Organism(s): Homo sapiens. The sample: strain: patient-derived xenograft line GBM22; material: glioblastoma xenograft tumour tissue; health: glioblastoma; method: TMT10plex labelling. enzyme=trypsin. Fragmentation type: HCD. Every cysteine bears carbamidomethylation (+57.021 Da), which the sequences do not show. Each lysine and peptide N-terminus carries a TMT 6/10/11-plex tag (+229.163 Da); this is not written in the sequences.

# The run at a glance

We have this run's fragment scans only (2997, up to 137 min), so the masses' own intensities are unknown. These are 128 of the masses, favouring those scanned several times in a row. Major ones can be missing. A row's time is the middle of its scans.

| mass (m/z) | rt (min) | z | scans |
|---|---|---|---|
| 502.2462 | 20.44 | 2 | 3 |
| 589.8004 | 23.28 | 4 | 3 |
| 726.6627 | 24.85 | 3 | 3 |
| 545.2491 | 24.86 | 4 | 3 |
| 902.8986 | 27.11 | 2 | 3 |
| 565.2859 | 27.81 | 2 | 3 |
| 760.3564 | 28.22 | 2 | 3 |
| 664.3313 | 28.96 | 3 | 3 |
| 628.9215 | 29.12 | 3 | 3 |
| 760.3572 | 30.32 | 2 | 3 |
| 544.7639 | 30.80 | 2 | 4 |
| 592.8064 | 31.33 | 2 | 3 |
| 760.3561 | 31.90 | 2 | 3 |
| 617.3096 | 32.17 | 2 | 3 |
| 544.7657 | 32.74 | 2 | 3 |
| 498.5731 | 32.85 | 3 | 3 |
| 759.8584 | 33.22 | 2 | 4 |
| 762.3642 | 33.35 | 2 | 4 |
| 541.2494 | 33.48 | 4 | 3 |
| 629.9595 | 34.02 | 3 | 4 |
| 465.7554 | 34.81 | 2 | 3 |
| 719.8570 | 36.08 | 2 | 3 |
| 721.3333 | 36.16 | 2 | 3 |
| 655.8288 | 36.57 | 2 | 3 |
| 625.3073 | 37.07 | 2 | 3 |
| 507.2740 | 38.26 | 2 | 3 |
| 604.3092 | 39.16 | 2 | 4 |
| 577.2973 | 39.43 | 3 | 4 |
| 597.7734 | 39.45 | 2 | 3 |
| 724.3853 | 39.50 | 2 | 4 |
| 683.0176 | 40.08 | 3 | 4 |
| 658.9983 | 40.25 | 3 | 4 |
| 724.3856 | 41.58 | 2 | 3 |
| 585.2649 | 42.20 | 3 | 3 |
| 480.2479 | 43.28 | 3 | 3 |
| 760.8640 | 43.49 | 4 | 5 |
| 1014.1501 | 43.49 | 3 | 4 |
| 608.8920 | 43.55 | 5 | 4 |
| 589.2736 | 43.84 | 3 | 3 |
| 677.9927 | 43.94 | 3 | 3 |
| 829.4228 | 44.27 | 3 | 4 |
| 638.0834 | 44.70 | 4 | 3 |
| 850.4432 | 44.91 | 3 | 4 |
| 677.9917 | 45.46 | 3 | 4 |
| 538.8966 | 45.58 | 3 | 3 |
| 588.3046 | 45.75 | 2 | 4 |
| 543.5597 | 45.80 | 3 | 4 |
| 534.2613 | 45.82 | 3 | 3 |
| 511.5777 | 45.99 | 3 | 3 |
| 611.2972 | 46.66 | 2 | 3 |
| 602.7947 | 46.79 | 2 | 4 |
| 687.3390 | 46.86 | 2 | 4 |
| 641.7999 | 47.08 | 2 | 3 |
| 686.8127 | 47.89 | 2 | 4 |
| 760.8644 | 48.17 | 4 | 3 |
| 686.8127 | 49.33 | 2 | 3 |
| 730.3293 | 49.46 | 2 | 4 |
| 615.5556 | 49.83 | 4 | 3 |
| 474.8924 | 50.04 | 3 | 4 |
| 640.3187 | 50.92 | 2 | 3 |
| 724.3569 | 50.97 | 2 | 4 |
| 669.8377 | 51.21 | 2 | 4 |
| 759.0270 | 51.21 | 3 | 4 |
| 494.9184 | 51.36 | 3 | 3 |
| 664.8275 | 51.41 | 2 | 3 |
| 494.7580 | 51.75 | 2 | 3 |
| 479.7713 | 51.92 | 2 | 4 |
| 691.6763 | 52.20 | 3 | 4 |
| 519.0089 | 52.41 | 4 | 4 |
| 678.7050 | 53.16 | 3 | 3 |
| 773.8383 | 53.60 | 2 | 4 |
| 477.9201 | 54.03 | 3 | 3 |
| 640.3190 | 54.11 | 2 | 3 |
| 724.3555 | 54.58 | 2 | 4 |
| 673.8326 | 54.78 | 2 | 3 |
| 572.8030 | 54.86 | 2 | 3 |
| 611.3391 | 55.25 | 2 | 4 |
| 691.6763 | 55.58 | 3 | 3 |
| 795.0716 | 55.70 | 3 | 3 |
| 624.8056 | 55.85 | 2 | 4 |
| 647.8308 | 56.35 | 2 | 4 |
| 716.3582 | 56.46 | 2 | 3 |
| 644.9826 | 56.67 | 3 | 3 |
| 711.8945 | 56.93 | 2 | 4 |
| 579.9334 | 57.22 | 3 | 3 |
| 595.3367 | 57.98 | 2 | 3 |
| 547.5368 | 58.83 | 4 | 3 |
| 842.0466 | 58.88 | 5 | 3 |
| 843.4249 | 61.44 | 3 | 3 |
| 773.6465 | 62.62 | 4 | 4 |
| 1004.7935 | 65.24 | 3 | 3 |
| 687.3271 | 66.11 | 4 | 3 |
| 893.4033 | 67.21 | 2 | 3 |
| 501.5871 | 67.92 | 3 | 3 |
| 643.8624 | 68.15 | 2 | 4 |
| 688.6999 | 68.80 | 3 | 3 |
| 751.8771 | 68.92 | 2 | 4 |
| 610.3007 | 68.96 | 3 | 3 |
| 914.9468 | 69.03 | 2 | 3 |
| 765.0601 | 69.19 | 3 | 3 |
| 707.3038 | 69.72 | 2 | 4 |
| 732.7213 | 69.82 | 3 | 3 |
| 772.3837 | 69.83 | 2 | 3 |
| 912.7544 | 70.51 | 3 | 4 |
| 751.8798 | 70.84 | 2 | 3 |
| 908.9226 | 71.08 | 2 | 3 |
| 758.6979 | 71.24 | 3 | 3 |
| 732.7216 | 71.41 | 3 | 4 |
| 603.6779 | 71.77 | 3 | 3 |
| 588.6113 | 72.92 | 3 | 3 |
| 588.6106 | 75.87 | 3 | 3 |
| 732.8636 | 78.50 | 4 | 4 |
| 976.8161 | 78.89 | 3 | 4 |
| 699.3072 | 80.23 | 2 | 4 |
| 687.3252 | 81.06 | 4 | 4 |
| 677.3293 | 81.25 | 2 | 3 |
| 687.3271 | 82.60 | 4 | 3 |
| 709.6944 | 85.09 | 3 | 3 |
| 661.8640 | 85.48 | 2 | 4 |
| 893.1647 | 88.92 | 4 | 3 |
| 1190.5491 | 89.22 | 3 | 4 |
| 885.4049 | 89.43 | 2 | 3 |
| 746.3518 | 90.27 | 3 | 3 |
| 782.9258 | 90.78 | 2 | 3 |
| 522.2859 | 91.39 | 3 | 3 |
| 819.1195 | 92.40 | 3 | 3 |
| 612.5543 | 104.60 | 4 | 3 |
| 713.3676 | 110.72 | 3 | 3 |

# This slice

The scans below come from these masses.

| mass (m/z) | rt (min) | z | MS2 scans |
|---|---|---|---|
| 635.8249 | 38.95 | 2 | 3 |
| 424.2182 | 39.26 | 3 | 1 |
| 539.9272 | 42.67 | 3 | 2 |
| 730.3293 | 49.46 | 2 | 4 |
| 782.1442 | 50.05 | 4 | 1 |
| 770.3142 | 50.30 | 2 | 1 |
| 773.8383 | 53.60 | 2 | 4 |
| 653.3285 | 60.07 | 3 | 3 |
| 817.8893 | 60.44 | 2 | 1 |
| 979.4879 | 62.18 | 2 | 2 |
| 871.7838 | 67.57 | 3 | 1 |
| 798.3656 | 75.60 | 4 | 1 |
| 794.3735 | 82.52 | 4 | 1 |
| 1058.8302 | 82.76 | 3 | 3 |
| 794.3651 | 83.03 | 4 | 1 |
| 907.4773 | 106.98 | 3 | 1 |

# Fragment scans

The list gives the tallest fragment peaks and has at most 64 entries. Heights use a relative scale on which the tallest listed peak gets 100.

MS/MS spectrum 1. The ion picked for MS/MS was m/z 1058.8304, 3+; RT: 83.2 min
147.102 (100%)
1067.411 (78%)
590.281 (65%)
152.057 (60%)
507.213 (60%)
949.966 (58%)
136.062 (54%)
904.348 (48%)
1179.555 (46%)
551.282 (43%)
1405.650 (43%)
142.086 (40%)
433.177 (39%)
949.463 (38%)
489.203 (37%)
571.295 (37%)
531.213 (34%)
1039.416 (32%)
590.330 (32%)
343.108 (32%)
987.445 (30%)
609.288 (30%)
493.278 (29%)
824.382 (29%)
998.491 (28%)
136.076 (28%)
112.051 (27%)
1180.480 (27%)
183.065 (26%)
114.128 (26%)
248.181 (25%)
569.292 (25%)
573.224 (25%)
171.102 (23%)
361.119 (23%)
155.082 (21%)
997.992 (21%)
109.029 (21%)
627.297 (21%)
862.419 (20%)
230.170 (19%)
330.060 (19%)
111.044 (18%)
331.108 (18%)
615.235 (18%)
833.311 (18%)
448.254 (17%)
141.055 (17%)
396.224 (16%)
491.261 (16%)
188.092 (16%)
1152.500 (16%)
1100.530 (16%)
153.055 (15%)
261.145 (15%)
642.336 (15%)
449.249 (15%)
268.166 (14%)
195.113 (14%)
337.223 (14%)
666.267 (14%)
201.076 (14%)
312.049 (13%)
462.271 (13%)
Sequence: GGMDY[Phospho]AYIPPPGLQPEPGYGYAPNQGR
Estimated probability: 0.90
Fragment matches:
- b7, 1067.411
- b4, 590.281
- y18^2 M+1, 949.966
- b6, 904.348
- y11, 1179.555
- y13, 1405.650
- y18^2, 949.463
- y5, 571.295
- a7, 1039.416
- int PPPGLQ, 590.330
- int PPGLQ, 493.278
- y19^2 M+1, 998.491
- Imm-Y, 136.076
- y19^2, 997.992
- y8, 862.419
- whole tag, 230.170
- b5, 833.311
- int PGLQ, 396.224
- y6, 642.336
- int PGL, 268.166
- int PPPGL, 462.271

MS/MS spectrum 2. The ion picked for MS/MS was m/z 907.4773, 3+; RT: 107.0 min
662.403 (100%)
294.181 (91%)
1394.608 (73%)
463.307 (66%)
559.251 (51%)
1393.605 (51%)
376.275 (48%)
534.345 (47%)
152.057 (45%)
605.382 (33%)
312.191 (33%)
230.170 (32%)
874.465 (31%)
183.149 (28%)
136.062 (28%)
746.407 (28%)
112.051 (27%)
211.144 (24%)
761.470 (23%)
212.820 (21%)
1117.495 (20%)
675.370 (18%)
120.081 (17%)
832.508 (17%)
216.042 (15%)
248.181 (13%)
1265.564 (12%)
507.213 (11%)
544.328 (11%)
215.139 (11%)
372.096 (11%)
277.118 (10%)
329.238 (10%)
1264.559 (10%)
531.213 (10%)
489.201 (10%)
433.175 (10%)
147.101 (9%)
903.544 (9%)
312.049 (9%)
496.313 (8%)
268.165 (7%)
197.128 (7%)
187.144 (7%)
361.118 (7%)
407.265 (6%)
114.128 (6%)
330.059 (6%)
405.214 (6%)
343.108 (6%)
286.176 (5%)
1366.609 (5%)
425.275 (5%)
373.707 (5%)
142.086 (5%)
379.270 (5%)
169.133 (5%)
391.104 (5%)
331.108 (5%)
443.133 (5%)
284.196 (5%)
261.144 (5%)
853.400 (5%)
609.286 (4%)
Sequence: VSQMAQY[Phospho]FEPLTLAAVGAASK
Estimated probability: 0.99
Fragment matches:
- y5, 662.403
- int PLT-H2O, 294.181
- b9 M+1, 1394.608
- y2, 463.307
- b9, 1393.605
- y1, 376.275
- y3, 534.345
- y4, 605.382
- int PLT, 312.191
- whole tag, 230.170
- b6, 874.465
- int PL-CO, 183.149
- b5, 746.407
- int PL, 211.144
- y6, 761.470
- b7, 1117.495
- b4, 675.370
- Imm-F, 120.081
- y7, 832.508
- Imm-Y(ph), 216.042
- b8 M+1, 1265.564
- b3, 544.328
- int LT, 215.139
- int QY[Phospho], 372.096
- int FE, 277.118
- b1, 329.238
- b8, 1264.559
- y8, 903.544
- int PLTLA, 496.313
- int TLA-H2O, 268.165
- int LT-H2O, 197.128
- int LT-CO, 187.144
- int TLA, 286.176
- int PLTL, 425.275
- int Y[Phospho]F, 391.104
- int AQY[Phospho], 443.133

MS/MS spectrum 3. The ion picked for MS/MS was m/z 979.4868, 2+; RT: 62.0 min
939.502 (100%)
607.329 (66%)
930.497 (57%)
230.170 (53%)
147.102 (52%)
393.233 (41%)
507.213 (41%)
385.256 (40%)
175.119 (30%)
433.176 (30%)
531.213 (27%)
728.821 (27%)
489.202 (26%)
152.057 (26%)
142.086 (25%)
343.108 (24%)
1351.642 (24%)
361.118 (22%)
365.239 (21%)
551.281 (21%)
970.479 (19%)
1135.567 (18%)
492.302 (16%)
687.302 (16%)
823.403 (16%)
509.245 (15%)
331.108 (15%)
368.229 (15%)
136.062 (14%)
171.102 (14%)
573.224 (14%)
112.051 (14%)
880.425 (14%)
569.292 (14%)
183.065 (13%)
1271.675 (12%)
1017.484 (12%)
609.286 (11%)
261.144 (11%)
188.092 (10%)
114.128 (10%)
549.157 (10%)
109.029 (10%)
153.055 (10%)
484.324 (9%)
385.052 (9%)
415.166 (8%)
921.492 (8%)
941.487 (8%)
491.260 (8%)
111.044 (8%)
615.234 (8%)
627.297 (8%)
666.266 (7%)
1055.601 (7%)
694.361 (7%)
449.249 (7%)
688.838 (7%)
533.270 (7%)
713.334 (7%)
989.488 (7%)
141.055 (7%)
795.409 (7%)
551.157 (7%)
Sequence: YVDSEGHLY[Phospho]TVPIR
Estimated probability: 0.98
Fragment matches:
- b3, 607.329
- parent-H3PO4^2, 930.497
- whole tag, 230.170
- b1, 393.233
- y3, 385.256
- y1, 175.119
- b10-H2O^2, 728.821
- y11, 1351.642
- a1, 365.239
- parent-H2O^2, 970.479
- y9, 1135.567
- b2, 492.302
- b9^2, 687.302
- b5, 823.403
- b7^2, 509.245
- y3-NH3, 368.229
- b6, 880.425
- b7, 1017.484
- y4, 484.324
- y7, 941.487
- b4, 694.361
- a7, 989.488
- a5, 795.409

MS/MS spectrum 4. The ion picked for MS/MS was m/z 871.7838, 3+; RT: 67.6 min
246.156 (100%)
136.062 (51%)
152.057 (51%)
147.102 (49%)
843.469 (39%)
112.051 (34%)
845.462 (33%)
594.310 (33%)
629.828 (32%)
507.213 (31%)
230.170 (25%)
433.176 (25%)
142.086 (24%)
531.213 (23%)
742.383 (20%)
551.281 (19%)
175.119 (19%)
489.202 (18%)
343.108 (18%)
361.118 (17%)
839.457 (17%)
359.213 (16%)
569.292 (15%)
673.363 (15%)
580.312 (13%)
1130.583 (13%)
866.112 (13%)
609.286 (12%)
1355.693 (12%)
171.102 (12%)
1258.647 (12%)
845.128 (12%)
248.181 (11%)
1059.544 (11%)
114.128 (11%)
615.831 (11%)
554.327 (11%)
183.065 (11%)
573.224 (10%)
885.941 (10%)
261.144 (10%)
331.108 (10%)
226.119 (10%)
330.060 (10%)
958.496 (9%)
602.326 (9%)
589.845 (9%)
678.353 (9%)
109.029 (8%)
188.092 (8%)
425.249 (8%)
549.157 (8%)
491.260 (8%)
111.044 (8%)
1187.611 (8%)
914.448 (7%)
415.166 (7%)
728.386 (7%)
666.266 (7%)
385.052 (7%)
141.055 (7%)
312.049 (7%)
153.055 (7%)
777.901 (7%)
Sequence: EVKY[Phospho]EAPQATDGLAGALDAR
Estimated probability: 0.99
Fragment matches:
- y2, 246.156
- y9, 843.469
- b5^2, 594.310
- b6^2, 629.828
- whole tag, 230.170
- b8^2, 742.383
- y1, 175.119
- b1, 359.213
- y7, 673.363
- y12, 1130.583
- parent-NH3^3, 866.112
- b7, 1355.693
- b6, 1258.647
- y11, 1059.544
- b11^2, 885.941
- y10, 958.496
- y6, 602.326
- b7^2, 678.353
- b5, 1187.611
- b12^2, 914.448
- b9^2, 777.901

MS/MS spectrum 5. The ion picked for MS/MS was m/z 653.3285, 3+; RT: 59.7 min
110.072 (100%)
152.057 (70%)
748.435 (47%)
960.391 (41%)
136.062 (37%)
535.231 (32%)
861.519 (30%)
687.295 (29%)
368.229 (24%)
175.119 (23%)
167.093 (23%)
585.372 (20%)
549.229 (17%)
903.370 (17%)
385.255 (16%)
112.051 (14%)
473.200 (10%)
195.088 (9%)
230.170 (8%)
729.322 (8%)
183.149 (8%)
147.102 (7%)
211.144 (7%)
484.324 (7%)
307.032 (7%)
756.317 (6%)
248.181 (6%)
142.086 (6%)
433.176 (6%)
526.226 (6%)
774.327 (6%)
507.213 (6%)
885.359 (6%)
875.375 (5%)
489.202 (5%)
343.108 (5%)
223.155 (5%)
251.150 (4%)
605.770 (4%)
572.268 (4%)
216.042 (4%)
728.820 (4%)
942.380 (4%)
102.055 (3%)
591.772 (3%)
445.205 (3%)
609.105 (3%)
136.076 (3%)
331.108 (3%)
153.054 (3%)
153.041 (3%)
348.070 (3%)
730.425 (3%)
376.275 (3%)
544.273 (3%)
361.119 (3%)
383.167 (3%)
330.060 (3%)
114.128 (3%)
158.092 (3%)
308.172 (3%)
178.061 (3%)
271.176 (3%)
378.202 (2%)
The same neutral mass as scan 3, at another charge, but 2 min earlier. A modification may sit on another residue here, which would move the fragments between the two sites. Recurring here: scan 3's y1, y3 and y4.
Sequence: Y[Phospho]VDSEGHLYTVPIR
Estimated probability: 0.99
Fragment matches:
- Imm-H, 110.072
- y6, 748.435
- b6, 960.391
- y7, 861.519
- b3, 687.295
- y3-NH3, 368.229
- y1, 175.119
- int GH-CO, 167.093
- y5, 585.372
- b7^2, 549.229
- b5, 903.370
- y3, 385.255
- b1, 473.200
- int GH, 195.088
- whole tag, 230.170
- int PI-CO, 183.149
- int PI, 211.144
- y4, 484.324
- b4-H2O, 756.317
- b4, 774.327
- b5-H2O, 885.359
- a5, 875.375
- int HL-CO, 223.155
- int HL, 251.150
- b8^2, 605.770
- b2, 572.268
- Imm-Y(ph), 216.042
- b10-H2O^2, 728.820
- b6-H2O, 942.380
- Imm-E, 102.055
- a1, 445.205
- Imm-Y, 136.076
- y6-H2O, 730.425
- a2, 544.273
- y1-NH3, 158.092
- int GHL, 308.172
- y2-NH3, 271.176
- int LYT, 378.202

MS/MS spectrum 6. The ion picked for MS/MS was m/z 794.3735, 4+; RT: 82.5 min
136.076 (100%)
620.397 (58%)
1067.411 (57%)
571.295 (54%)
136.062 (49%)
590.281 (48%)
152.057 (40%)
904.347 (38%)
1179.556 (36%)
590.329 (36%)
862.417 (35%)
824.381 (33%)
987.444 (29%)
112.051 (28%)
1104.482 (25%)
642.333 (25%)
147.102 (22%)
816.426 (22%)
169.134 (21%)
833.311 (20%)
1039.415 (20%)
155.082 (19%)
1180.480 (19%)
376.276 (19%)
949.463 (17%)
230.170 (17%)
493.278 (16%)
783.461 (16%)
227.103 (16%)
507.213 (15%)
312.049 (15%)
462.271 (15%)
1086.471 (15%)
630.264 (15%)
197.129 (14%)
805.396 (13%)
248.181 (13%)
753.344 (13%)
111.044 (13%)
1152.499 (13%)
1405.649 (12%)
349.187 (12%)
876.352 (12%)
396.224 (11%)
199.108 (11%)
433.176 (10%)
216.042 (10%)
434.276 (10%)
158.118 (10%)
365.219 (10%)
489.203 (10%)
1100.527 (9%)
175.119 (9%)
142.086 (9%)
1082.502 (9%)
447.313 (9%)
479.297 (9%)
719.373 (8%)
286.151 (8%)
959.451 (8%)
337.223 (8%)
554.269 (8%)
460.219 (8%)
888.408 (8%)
The same neutral mass as scan 1, in a different charge state. Recurring here: that scan's b6, b7, y5, y6, y8, y11, y13 and y18^2.
Sequence: GGMDY[Phospho]AYIPPPGLQPEPGYGYAPNQGR
Estimated probability: 0.70
Other contenders: GGMDYAY[Phospho]IPPPGLQPEPGYGYAPNQGR, 0.30
The fragments leave the site open.
Fragment matches (best match):
- Imm-Y, 136.076
- b7, 1067.411
- y5, 571.295
- b4, 590.281
- b6, 904.347
- y11, 1179.556
- int PPPGLQ, 590.329
- y8, 862.417
- y6, 642.333
- b5, 833.311
- a7, 1039.415
- y18^2, 949.463
- whole tag, 230.170
- int PPGLQ, 493.278
- int PPPGL, 462.271
- y7, 805.396
- y13, 1405.649
- int PPPG, 349.187
- a6, 876.352
- int PGLQ, 396.224
- Imm-Y(ph), 216.042
- int PPGL, 365.219
- y1, 175.119
- y10, 1082.502
- y5^2, 286.151
- y5-NH3, 554.269

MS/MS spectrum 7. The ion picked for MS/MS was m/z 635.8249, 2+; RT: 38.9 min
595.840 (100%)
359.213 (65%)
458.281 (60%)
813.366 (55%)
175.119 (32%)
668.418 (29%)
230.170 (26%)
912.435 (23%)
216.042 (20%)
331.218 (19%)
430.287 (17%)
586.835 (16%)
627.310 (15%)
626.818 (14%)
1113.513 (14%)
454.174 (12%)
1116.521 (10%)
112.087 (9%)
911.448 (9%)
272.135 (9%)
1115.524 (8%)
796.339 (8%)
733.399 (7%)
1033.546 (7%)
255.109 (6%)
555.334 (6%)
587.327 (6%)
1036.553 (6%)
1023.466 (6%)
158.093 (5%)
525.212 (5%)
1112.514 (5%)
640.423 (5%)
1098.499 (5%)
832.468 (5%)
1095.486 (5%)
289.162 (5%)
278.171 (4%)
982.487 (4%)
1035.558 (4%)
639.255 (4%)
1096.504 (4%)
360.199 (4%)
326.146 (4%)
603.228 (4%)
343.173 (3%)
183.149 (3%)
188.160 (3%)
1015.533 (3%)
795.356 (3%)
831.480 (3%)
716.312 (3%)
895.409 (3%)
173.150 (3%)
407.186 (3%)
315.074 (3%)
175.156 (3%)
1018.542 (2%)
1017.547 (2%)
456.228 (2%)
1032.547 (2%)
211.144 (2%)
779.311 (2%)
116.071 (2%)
Sequence: EVPIY[Phospho]ANR
Estimated probability: 0.99
Fragment matches:
- b1, 359.213
- b2, 458.281
- y6, 813.366
- y1, 175.119
- b4, 668.418
- whole tag, 230.170
- y7, 912.435
- Imm-Y(ph), 216.042
- a1, 331.218
- a2, 430.287
- parent-H3PO4^2, 586.835
- parent-NH3^2, 627.310
- parent-H2O^2, 626.818
- int PIY[Phospho], 454.174
- Imm-R-NH3, 112.087
- b5, 911.448
- y2-NH3, 272.135
- y6-NH3, 796.339
- b3, 555.334
- y1-NH3, 158.093
- int PIY[Phospho]A, 525.212
- a4, 640.423
- y2, 289.162
- b6, 982.487
- int PIY[Phospho]AN, 639.255
- y3, 360.199
- y4, 603.228
- y3-NH3, 343.173
- int PI-CO, 183.149
- y5, 716.312
- y7-NH3, 895.409
- y6^2, 407.186
- int Y[Phospho]A, 315.074
- int PI, 211.144

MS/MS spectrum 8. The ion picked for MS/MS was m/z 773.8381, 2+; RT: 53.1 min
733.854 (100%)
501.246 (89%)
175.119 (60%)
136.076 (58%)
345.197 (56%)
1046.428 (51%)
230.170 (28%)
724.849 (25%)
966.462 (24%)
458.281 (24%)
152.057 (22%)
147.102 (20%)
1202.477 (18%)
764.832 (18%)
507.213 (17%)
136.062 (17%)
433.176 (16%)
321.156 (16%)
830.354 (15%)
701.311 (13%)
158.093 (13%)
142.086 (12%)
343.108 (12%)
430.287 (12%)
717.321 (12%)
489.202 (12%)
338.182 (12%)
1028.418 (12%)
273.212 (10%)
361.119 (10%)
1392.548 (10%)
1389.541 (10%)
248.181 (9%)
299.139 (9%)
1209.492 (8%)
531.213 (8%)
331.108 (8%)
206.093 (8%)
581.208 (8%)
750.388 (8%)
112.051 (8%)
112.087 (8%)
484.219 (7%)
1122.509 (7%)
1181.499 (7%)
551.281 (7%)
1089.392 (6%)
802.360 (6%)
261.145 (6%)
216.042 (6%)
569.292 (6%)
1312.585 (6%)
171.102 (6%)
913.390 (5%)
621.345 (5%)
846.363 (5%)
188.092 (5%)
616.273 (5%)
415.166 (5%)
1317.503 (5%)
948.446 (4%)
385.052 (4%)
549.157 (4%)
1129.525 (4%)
Sequence: DIY[Phospho]ETDYYR
Estimated probability: 0.99
Fragment matches:
- y3, 501.246
- y1, 175.119
- Imm-Y, 136.076
- b1, 345.197
- b6, 1046.428
- whole tag, 230.170
- parent-H3PO4^2, 724.849
- b2, 458.281
- y8, 1202.477
- parent-H2O^2, 764.832
- y2-NH3, 321.156
- b4, 830.354
- b3, 701.311
- y1-NH3, 158.093
- a2, 430.287
- y5, 717.321
- y2, 338.182
- b6-H2O, 1028.418
- b7, 1209.492
- Imm-R-NH3, 112.087
- y3-NH3, 484.219
- a7, 1181.499
- y7, 1089.392
- a4, 802.360
- Imm-Y(ph), 216.042
- b5-H2O, 913.390
- y6, 846.363
- y4, 616.273

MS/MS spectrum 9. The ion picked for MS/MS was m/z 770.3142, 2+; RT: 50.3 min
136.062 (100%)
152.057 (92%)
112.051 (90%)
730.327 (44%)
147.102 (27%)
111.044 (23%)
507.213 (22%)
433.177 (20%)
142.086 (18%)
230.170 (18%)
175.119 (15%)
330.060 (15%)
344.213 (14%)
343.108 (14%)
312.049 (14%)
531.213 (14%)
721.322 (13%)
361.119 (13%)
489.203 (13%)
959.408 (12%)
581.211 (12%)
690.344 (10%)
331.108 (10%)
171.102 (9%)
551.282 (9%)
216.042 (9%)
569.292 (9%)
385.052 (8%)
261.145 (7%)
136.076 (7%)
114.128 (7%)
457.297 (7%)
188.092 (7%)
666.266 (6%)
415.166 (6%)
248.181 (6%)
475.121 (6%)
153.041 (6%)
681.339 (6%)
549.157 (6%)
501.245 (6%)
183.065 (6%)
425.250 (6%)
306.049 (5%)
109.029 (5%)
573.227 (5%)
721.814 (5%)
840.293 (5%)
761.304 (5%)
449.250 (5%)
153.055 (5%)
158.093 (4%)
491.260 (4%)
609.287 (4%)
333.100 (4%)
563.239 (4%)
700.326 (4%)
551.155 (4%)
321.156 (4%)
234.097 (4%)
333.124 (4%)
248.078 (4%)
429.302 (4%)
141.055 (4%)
Sequence: NLY[Phospho]SGDY[Phospho]YR
Estimated probability: 0.85
Other contenders: NLY[Phospho]SGDYY[Phospho]R, 0.05
The fragments leave the site open.
Fragment matches (best match):
- whole tag, 230.170
- y1, 175.119
- b1, 344.213
- parent-H3PO4^2, 721.322
- b6, 959.408
- y3, 581.211
- Imm-Y(ph), 216.042
- Imm-Y, 136.076
- b2, 457.297
- y6, 840.293
- parent-H2O^2, 761.304
- y1-NH3, 158.093
- b3, 700.326
- y2-NH3, 321.156
- a2, 429.302

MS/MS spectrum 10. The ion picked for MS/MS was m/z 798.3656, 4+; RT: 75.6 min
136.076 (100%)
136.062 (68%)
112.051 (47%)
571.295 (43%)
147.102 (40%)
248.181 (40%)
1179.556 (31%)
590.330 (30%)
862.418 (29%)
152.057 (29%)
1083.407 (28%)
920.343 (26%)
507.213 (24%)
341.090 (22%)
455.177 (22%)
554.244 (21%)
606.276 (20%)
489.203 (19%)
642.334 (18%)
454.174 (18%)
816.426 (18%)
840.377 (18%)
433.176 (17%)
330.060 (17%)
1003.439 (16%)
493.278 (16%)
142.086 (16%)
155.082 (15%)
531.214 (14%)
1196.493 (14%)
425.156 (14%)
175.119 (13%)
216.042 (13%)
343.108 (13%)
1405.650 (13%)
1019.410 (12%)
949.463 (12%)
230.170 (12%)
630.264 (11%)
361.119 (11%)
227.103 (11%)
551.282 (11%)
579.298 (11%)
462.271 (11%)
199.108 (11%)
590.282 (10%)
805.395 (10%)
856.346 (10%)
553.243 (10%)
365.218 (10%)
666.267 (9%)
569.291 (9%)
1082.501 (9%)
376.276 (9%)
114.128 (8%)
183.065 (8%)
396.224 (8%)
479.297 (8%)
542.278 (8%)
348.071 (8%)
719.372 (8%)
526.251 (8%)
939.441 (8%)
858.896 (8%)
Compared with scan 1, the neutral mass is about 15.96 Da heavier. Recurring here: scan 1's y5, y6, y8, y11, y13 and y18^2.
Sequence: GGM[Oxidation]DY[Phospho]AYIPPPGLQPEPGYGYAPNQGR
Estimated probability: 0.85
Other contenders: GGM[Oxidation]DYAY[Phospho]IPPPGLQPEPGYGYAPNQGR, 0.05
The fragments leave the site open.
Fragment matches (best match):
- Imm-Y, 136.076
- y5, 571.295
- y11, 1179.556
- int PPPGLQ, 590.330
- y8, 862.418
- b7, 1083.407
- b6, 920.343
- b4, 606.276
- y6, 642.334
- int PPGLQ, 493.278
- b8, 1196.493
- y1, 175.119
- Imm-Y(ph), 216.042
- y13, 1405.650
- b7-CH4SO, 1019.410
- y18^2, 949.463
- whole tag, 230.170
- int PPPGL, 462.271
- y11^2, 590.282
- y7, 805.395
- b6-CH4SO, 856.346
- int PPGL, 365.218
- y10, 1082.501
- int PGLQ, 396.224
- b4-CH4SO, 542.278

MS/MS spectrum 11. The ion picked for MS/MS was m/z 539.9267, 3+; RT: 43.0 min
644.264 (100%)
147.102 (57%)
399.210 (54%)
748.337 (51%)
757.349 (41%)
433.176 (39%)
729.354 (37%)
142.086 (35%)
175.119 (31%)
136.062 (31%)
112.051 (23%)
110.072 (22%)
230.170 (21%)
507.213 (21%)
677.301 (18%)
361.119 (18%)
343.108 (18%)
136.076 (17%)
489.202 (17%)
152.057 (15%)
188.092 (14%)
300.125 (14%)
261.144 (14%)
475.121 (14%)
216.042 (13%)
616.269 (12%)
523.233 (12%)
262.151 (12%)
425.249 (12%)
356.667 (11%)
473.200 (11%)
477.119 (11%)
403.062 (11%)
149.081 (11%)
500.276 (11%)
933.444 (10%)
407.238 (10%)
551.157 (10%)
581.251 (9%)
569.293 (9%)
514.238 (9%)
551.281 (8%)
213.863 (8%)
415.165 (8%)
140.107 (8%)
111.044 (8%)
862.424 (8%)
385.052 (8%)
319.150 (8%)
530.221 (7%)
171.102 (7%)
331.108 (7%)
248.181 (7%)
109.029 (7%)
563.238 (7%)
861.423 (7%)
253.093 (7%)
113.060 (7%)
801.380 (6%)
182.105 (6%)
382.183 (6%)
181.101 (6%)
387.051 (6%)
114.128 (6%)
Sequence: Y[Phospho]GNIIAYDHSR
Estimated probability: 0.99
Fragment matches:
- b3, 644.264
- y3, 399.210
- y6, 748.337
- b4, 757.349
- a4, 729.354
- y1, 175.119
- Imm-H, 110.072
- whole tag, 230.170
- y5, 677.301
- Imm-Y, 136.076
- Imm-Y(ph), 216.042
- a3, 616.269
- y2, 262.151
- b1, 473.200
- y4, 514.238
- b2, 530.221
- y7, 861.423
- y3-NH3, 382.183

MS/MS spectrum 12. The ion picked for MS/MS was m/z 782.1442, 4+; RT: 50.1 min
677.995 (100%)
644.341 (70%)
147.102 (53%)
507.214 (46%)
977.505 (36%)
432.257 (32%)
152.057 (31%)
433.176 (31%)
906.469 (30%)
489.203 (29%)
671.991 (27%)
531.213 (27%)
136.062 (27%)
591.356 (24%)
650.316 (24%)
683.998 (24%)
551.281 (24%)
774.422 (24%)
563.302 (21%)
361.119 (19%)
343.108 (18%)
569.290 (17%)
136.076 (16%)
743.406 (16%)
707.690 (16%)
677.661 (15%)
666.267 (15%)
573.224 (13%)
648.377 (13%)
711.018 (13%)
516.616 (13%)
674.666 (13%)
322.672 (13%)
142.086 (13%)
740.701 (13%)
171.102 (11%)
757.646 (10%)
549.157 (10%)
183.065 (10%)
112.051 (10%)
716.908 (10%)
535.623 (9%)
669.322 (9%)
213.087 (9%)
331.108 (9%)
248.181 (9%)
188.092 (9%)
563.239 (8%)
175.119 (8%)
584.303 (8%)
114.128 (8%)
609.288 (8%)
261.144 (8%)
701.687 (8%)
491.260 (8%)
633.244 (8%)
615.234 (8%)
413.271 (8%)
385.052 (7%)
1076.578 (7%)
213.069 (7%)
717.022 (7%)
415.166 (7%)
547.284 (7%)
Sequence: KTHIQDNHDGTY[Phospho]TVAYVPDVTGR
Estimated probability: 0.95
Fragment matches:
- y6, 644.341
- y9, 977.505
- y4, 432.257
- y8, 906.469
- b6^2, 591.356
- b12^3, 650.316
- b13^3, 683.998
- b9^2, 774.422
- Imm-Y, 136.076
- y7, 743.406
- b7^2, 648.377
- b9^3, 516.616
- y6^2, 322.672
- b15^3, 740.701
- parent-H3PO4^4, 757.646
- b8^2, 716.908
- b10^3, 535.623
- y1, 175.119
- b3^2, 413.271
- y10, 1076.578
- b14^3, 717.022
- y5, 547.284

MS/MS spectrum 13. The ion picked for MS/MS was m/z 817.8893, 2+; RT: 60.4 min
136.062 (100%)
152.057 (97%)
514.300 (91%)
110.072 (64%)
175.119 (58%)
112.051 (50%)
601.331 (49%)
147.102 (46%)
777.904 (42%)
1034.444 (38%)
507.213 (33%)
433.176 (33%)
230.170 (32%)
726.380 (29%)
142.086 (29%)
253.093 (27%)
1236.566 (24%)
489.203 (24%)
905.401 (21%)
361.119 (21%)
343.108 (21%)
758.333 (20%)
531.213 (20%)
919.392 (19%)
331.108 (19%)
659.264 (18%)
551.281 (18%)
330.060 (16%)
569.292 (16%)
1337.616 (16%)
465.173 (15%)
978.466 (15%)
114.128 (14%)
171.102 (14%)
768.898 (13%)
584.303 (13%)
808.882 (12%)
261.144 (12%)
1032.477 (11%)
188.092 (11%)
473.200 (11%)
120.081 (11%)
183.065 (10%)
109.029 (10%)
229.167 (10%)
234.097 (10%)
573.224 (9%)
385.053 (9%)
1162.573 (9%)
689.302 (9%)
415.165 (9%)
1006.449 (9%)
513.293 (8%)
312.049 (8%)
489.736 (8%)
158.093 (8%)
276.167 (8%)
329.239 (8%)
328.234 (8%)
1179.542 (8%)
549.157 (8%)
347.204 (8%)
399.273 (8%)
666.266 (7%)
Sequence: Y[Phospho]GEVFEPTVER
Estimated probability: 0.99
Fragment matches:
- y1, 175.119
- y5, 601.331
- b6, 1034.444
- whole tag, 230.170
- b5, 905.401
- b4, 758.333
- b3, 659.264
- parent-H3PO4^2, 768.898
- y5-NH3, 584.303
- parent-H2O^2, 808.882
- b1, 473.200
- Imm-F, 120.081
- y10, 1162.573
- a6, 1006.449
- y1-NH3, 158.093

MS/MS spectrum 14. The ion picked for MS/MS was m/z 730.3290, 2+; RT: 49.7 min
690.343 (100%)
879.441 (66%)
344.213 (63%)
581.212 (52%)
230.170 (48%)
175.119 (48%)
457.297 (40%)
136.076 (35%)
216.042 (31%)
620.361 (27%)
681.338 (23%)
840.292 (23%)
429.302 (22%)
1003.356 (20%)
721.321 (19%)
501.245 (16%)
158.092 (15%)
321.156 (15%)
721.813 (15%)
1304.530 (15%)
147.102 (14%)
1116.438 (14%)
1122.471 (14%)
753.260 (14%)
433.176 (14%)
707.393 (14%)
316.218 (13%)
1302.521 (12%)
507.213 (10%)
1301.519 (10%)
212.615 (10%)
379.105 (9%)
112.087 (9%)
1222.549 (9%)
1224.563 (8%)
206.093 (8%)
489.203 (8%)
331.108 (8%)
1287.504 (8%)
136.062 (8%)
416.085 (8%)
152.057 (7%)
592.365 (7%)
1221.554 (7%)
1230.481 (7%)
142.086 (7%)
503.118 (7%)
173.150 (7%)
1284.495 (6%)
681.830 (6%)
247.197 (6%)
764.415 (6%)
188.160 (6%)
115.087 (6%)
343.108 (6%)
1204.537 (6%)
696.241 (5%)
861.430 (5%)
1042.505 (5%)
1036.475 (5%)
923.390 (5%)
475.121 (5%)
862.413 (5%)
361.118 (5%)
Against scan 9, the neutral mass is about 79.97 Da lighter. Shared peaks include that scan's b1, b2, y1, y3 and y6. Shifted by that mass: that scan's b3 to 620.361, b6 to 879.441.
Sequence: NLYSGDY[Phospho]YR
Estimated probability: 0.85
Other contenders: NLYSGDYY[Phospho]R, 0.15
The fragments leave the site open.
Fragment matches (best match):
- b6, 879.441
- b1, 344.213
- y3, 581.212
- whole tag, 230.170
- y1, 175.119
- b2, 457.297
- Imm-Y, 136.076
- Imm-Y(ph), 216.042
- b3, 620.361
- parent-H3PO4^2, 681.338
- y6, 840.292
- a2, 429.302
- y7, 1003.356
- parent-H2O^2, 721.321
- y1-NH3, 158.092
- y2-NH3, 321.156
- parent-NH3^2, 721.813
- y8, 1116.438
- b7, 1122.471
- y5, 753.260
- b4, 707.393
- a1, 316.218
- Imm-R-NH3, 112.087
- int GDY[Phospho], 416.085
- a3, 592.365
- int SGDY[Phospho], 503.118
- b5, 764.415
- y4, 696.241
- b6-H2O, 861.430
- b6-NH3, 862.413

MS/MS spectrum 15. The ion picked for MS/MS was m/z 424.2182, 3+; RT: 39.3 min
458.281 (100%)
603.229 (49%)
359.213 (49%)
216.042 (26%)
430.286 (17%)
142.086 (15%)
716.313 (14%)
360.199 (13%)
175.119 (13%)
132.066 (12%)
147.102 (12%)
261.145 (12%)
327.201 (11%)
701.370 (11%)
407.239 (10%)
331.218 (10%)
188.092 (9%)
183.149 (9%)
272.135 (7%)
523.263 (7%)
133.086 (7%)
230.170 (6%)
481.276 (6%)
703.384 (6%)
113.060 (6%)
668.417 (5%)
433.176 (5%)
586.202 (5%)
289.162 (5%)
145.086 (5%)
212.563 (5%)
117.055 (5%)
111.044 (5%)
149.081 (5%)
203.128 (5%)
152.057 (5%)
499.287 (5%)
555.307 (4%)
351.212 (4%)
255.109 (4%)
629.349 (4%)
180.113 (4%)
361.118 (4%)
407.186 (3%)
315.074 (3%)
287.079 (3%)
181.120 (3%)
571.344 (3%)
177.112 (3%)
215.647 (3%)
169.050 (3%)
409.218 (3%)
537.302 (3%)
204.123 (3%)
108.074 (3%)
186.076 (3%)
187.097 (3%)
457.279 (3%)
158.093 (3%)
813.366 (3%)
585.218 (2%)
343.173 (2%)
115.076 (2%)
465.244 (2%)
Same neutral mass as scan 7, in a different charge state and at about the same time. Shared peaks include scan 7's b4, y1, y2, y3, y4, y5, y6 and y6^2.
Sequence: EVPIY[Phospho]ANR
Estimated probability: 0.99
Fragment matches:
- b2, 458.281
- y4, 603.229
- b1, 359.213
- Imm-Y(ph), 216.042
- a2, 430.286
- y5, 716.313
- y3, 360.199
- y1, 175.119
- a1, 331.218
- y2-NH3, 272.135
- whole tag, 230.170
- b4, 668.417
- y4-NH3, 586.202
- y2, 289.162
- y2^2, 145.086
- y6^2, 407.186
- int Y[Phospho]A, 315.074
- int Y[Phospho]A-CO, 287.079
- y1-NH3, 158.093
- y6, 813.366
- y4-H2O, 585.218
- y3-NH3, 343.173

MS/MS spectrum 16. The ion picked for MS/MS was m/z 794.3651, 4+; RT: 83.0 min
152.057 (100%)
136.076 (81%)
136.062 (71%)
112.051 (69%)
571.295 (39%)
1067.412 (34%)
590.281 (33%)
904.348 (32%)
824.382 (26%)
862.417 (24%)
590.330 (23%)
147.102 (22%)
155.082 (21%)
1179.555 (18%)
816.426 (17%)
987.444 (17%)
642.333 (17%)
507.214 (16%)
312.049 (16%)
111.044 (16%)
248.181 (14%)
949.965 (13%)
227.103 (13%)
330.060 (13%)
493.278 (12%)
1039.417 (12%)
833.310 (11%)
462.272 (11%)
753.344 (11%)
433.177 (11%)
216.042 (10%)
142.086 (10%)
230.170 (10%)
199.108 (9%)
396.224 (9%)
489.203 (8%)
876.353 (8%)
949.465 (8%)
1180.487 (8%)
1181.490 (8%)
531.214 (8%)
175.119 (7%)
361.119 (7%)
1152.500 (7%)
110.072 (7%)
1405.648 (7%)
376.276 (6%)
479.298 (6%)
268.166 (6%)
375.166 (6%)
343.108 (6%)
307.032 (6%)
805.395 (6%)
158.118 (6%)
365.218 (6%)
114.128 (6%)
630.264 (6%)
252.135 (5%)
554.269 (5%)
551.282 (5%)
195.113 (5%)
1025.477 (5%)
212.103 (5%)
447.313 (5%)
Sequence: GGMDY[Phospho]AYIPPPGLQPEPGYGYAPNQGR
Estimated probability: 0.50
Other contenders: GGMDYAY[Phospho]IPPPGLQPEPGYGYAPNQGR, 0.40
The fragments leave the site open.
Fragment matches (best match):
- Imm-Y, 136.076
- y5, 571.295
- b7, 1067.412
- b4, 590.281
- b6, 904.348
- y8, 862.417
- int PPPGLQ, 590.330
- y11, 1179.555
- y6, 642.333
- y18^2 M+1, 949.965
- int PPGLQ, 493.278
- a7, 1039.417
- b5, 833.310
- int PPPGL, 462.272
- Imm-Y(ph), 216.042
- whole tag, 230.170
- int PGLQ, 396.224
- a6, 876.353
- y18^2, 949.465
- b8, 1180.487
- b8 M+1, 1181.490
- y1, 175.119
- a8, 1152.500
- y13, 1405.648
- int PGL, 268.166
- int PGYG, 375.166
- y7, 805.395
- int PPGL, 365.218
- int PPG, 252.135
- y5-NH3, 554.269
- y9, 1025.477

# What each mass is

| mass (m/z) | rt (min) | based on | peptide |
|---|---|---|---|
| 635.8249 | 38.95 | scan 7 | EVPIY[Phospho]ANR |
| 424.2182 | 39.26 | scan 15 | EVPIY[Phospho]ANR |
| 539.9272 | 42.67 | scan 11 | Y[Phospho]GNIIAYDHSR |
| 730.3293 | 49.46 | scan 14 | NLYSGDY[Phospho]YR (site uncertain) |
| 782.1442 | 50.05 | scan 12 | KTHIQDNHDGTY[Phospho]TVAYVPDVTGR |
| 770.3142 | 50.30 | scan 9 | NLY[Phospho]SGDY[Phospho]YR (site uncertain) |
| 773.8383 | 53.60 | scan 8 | DIY[Phospho]ETDYYR |
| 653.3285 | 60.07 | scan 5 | Y[Phospho]VDSEGHLYTVPIR |
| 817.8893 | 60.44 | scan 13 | Y[Phospho]GEVFEPTVER |
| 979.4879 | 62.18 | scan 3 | YVDSEGHLY[Phospho]TVPIR |
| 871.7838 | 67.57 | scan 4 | EVKY[Phospho]EAPQATDGLAGALDAR |
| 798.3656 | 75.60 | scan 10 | GGM[Oxidation]DY[Phospho]AYIPPPGLQPEPGYGYAPNQGR (site uncertain) |
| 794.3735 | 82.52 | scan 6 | GGMDY[Phospho]AYIPPPGLQPEPGYGYAPNQGR (site uncertain) |
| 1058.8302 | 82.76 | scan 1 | GGMDY[Phospho]AYIPPPGLQPEPGYGYAPNQGR |
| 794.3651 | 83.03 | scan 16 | GGMDY[Phospho]AYIPPPGLQPEPGYGYAPNQGR (site uncertain) |
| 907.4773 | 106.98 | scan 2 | VSQMAQY[Phospho]FEPLTLAAVGAASK |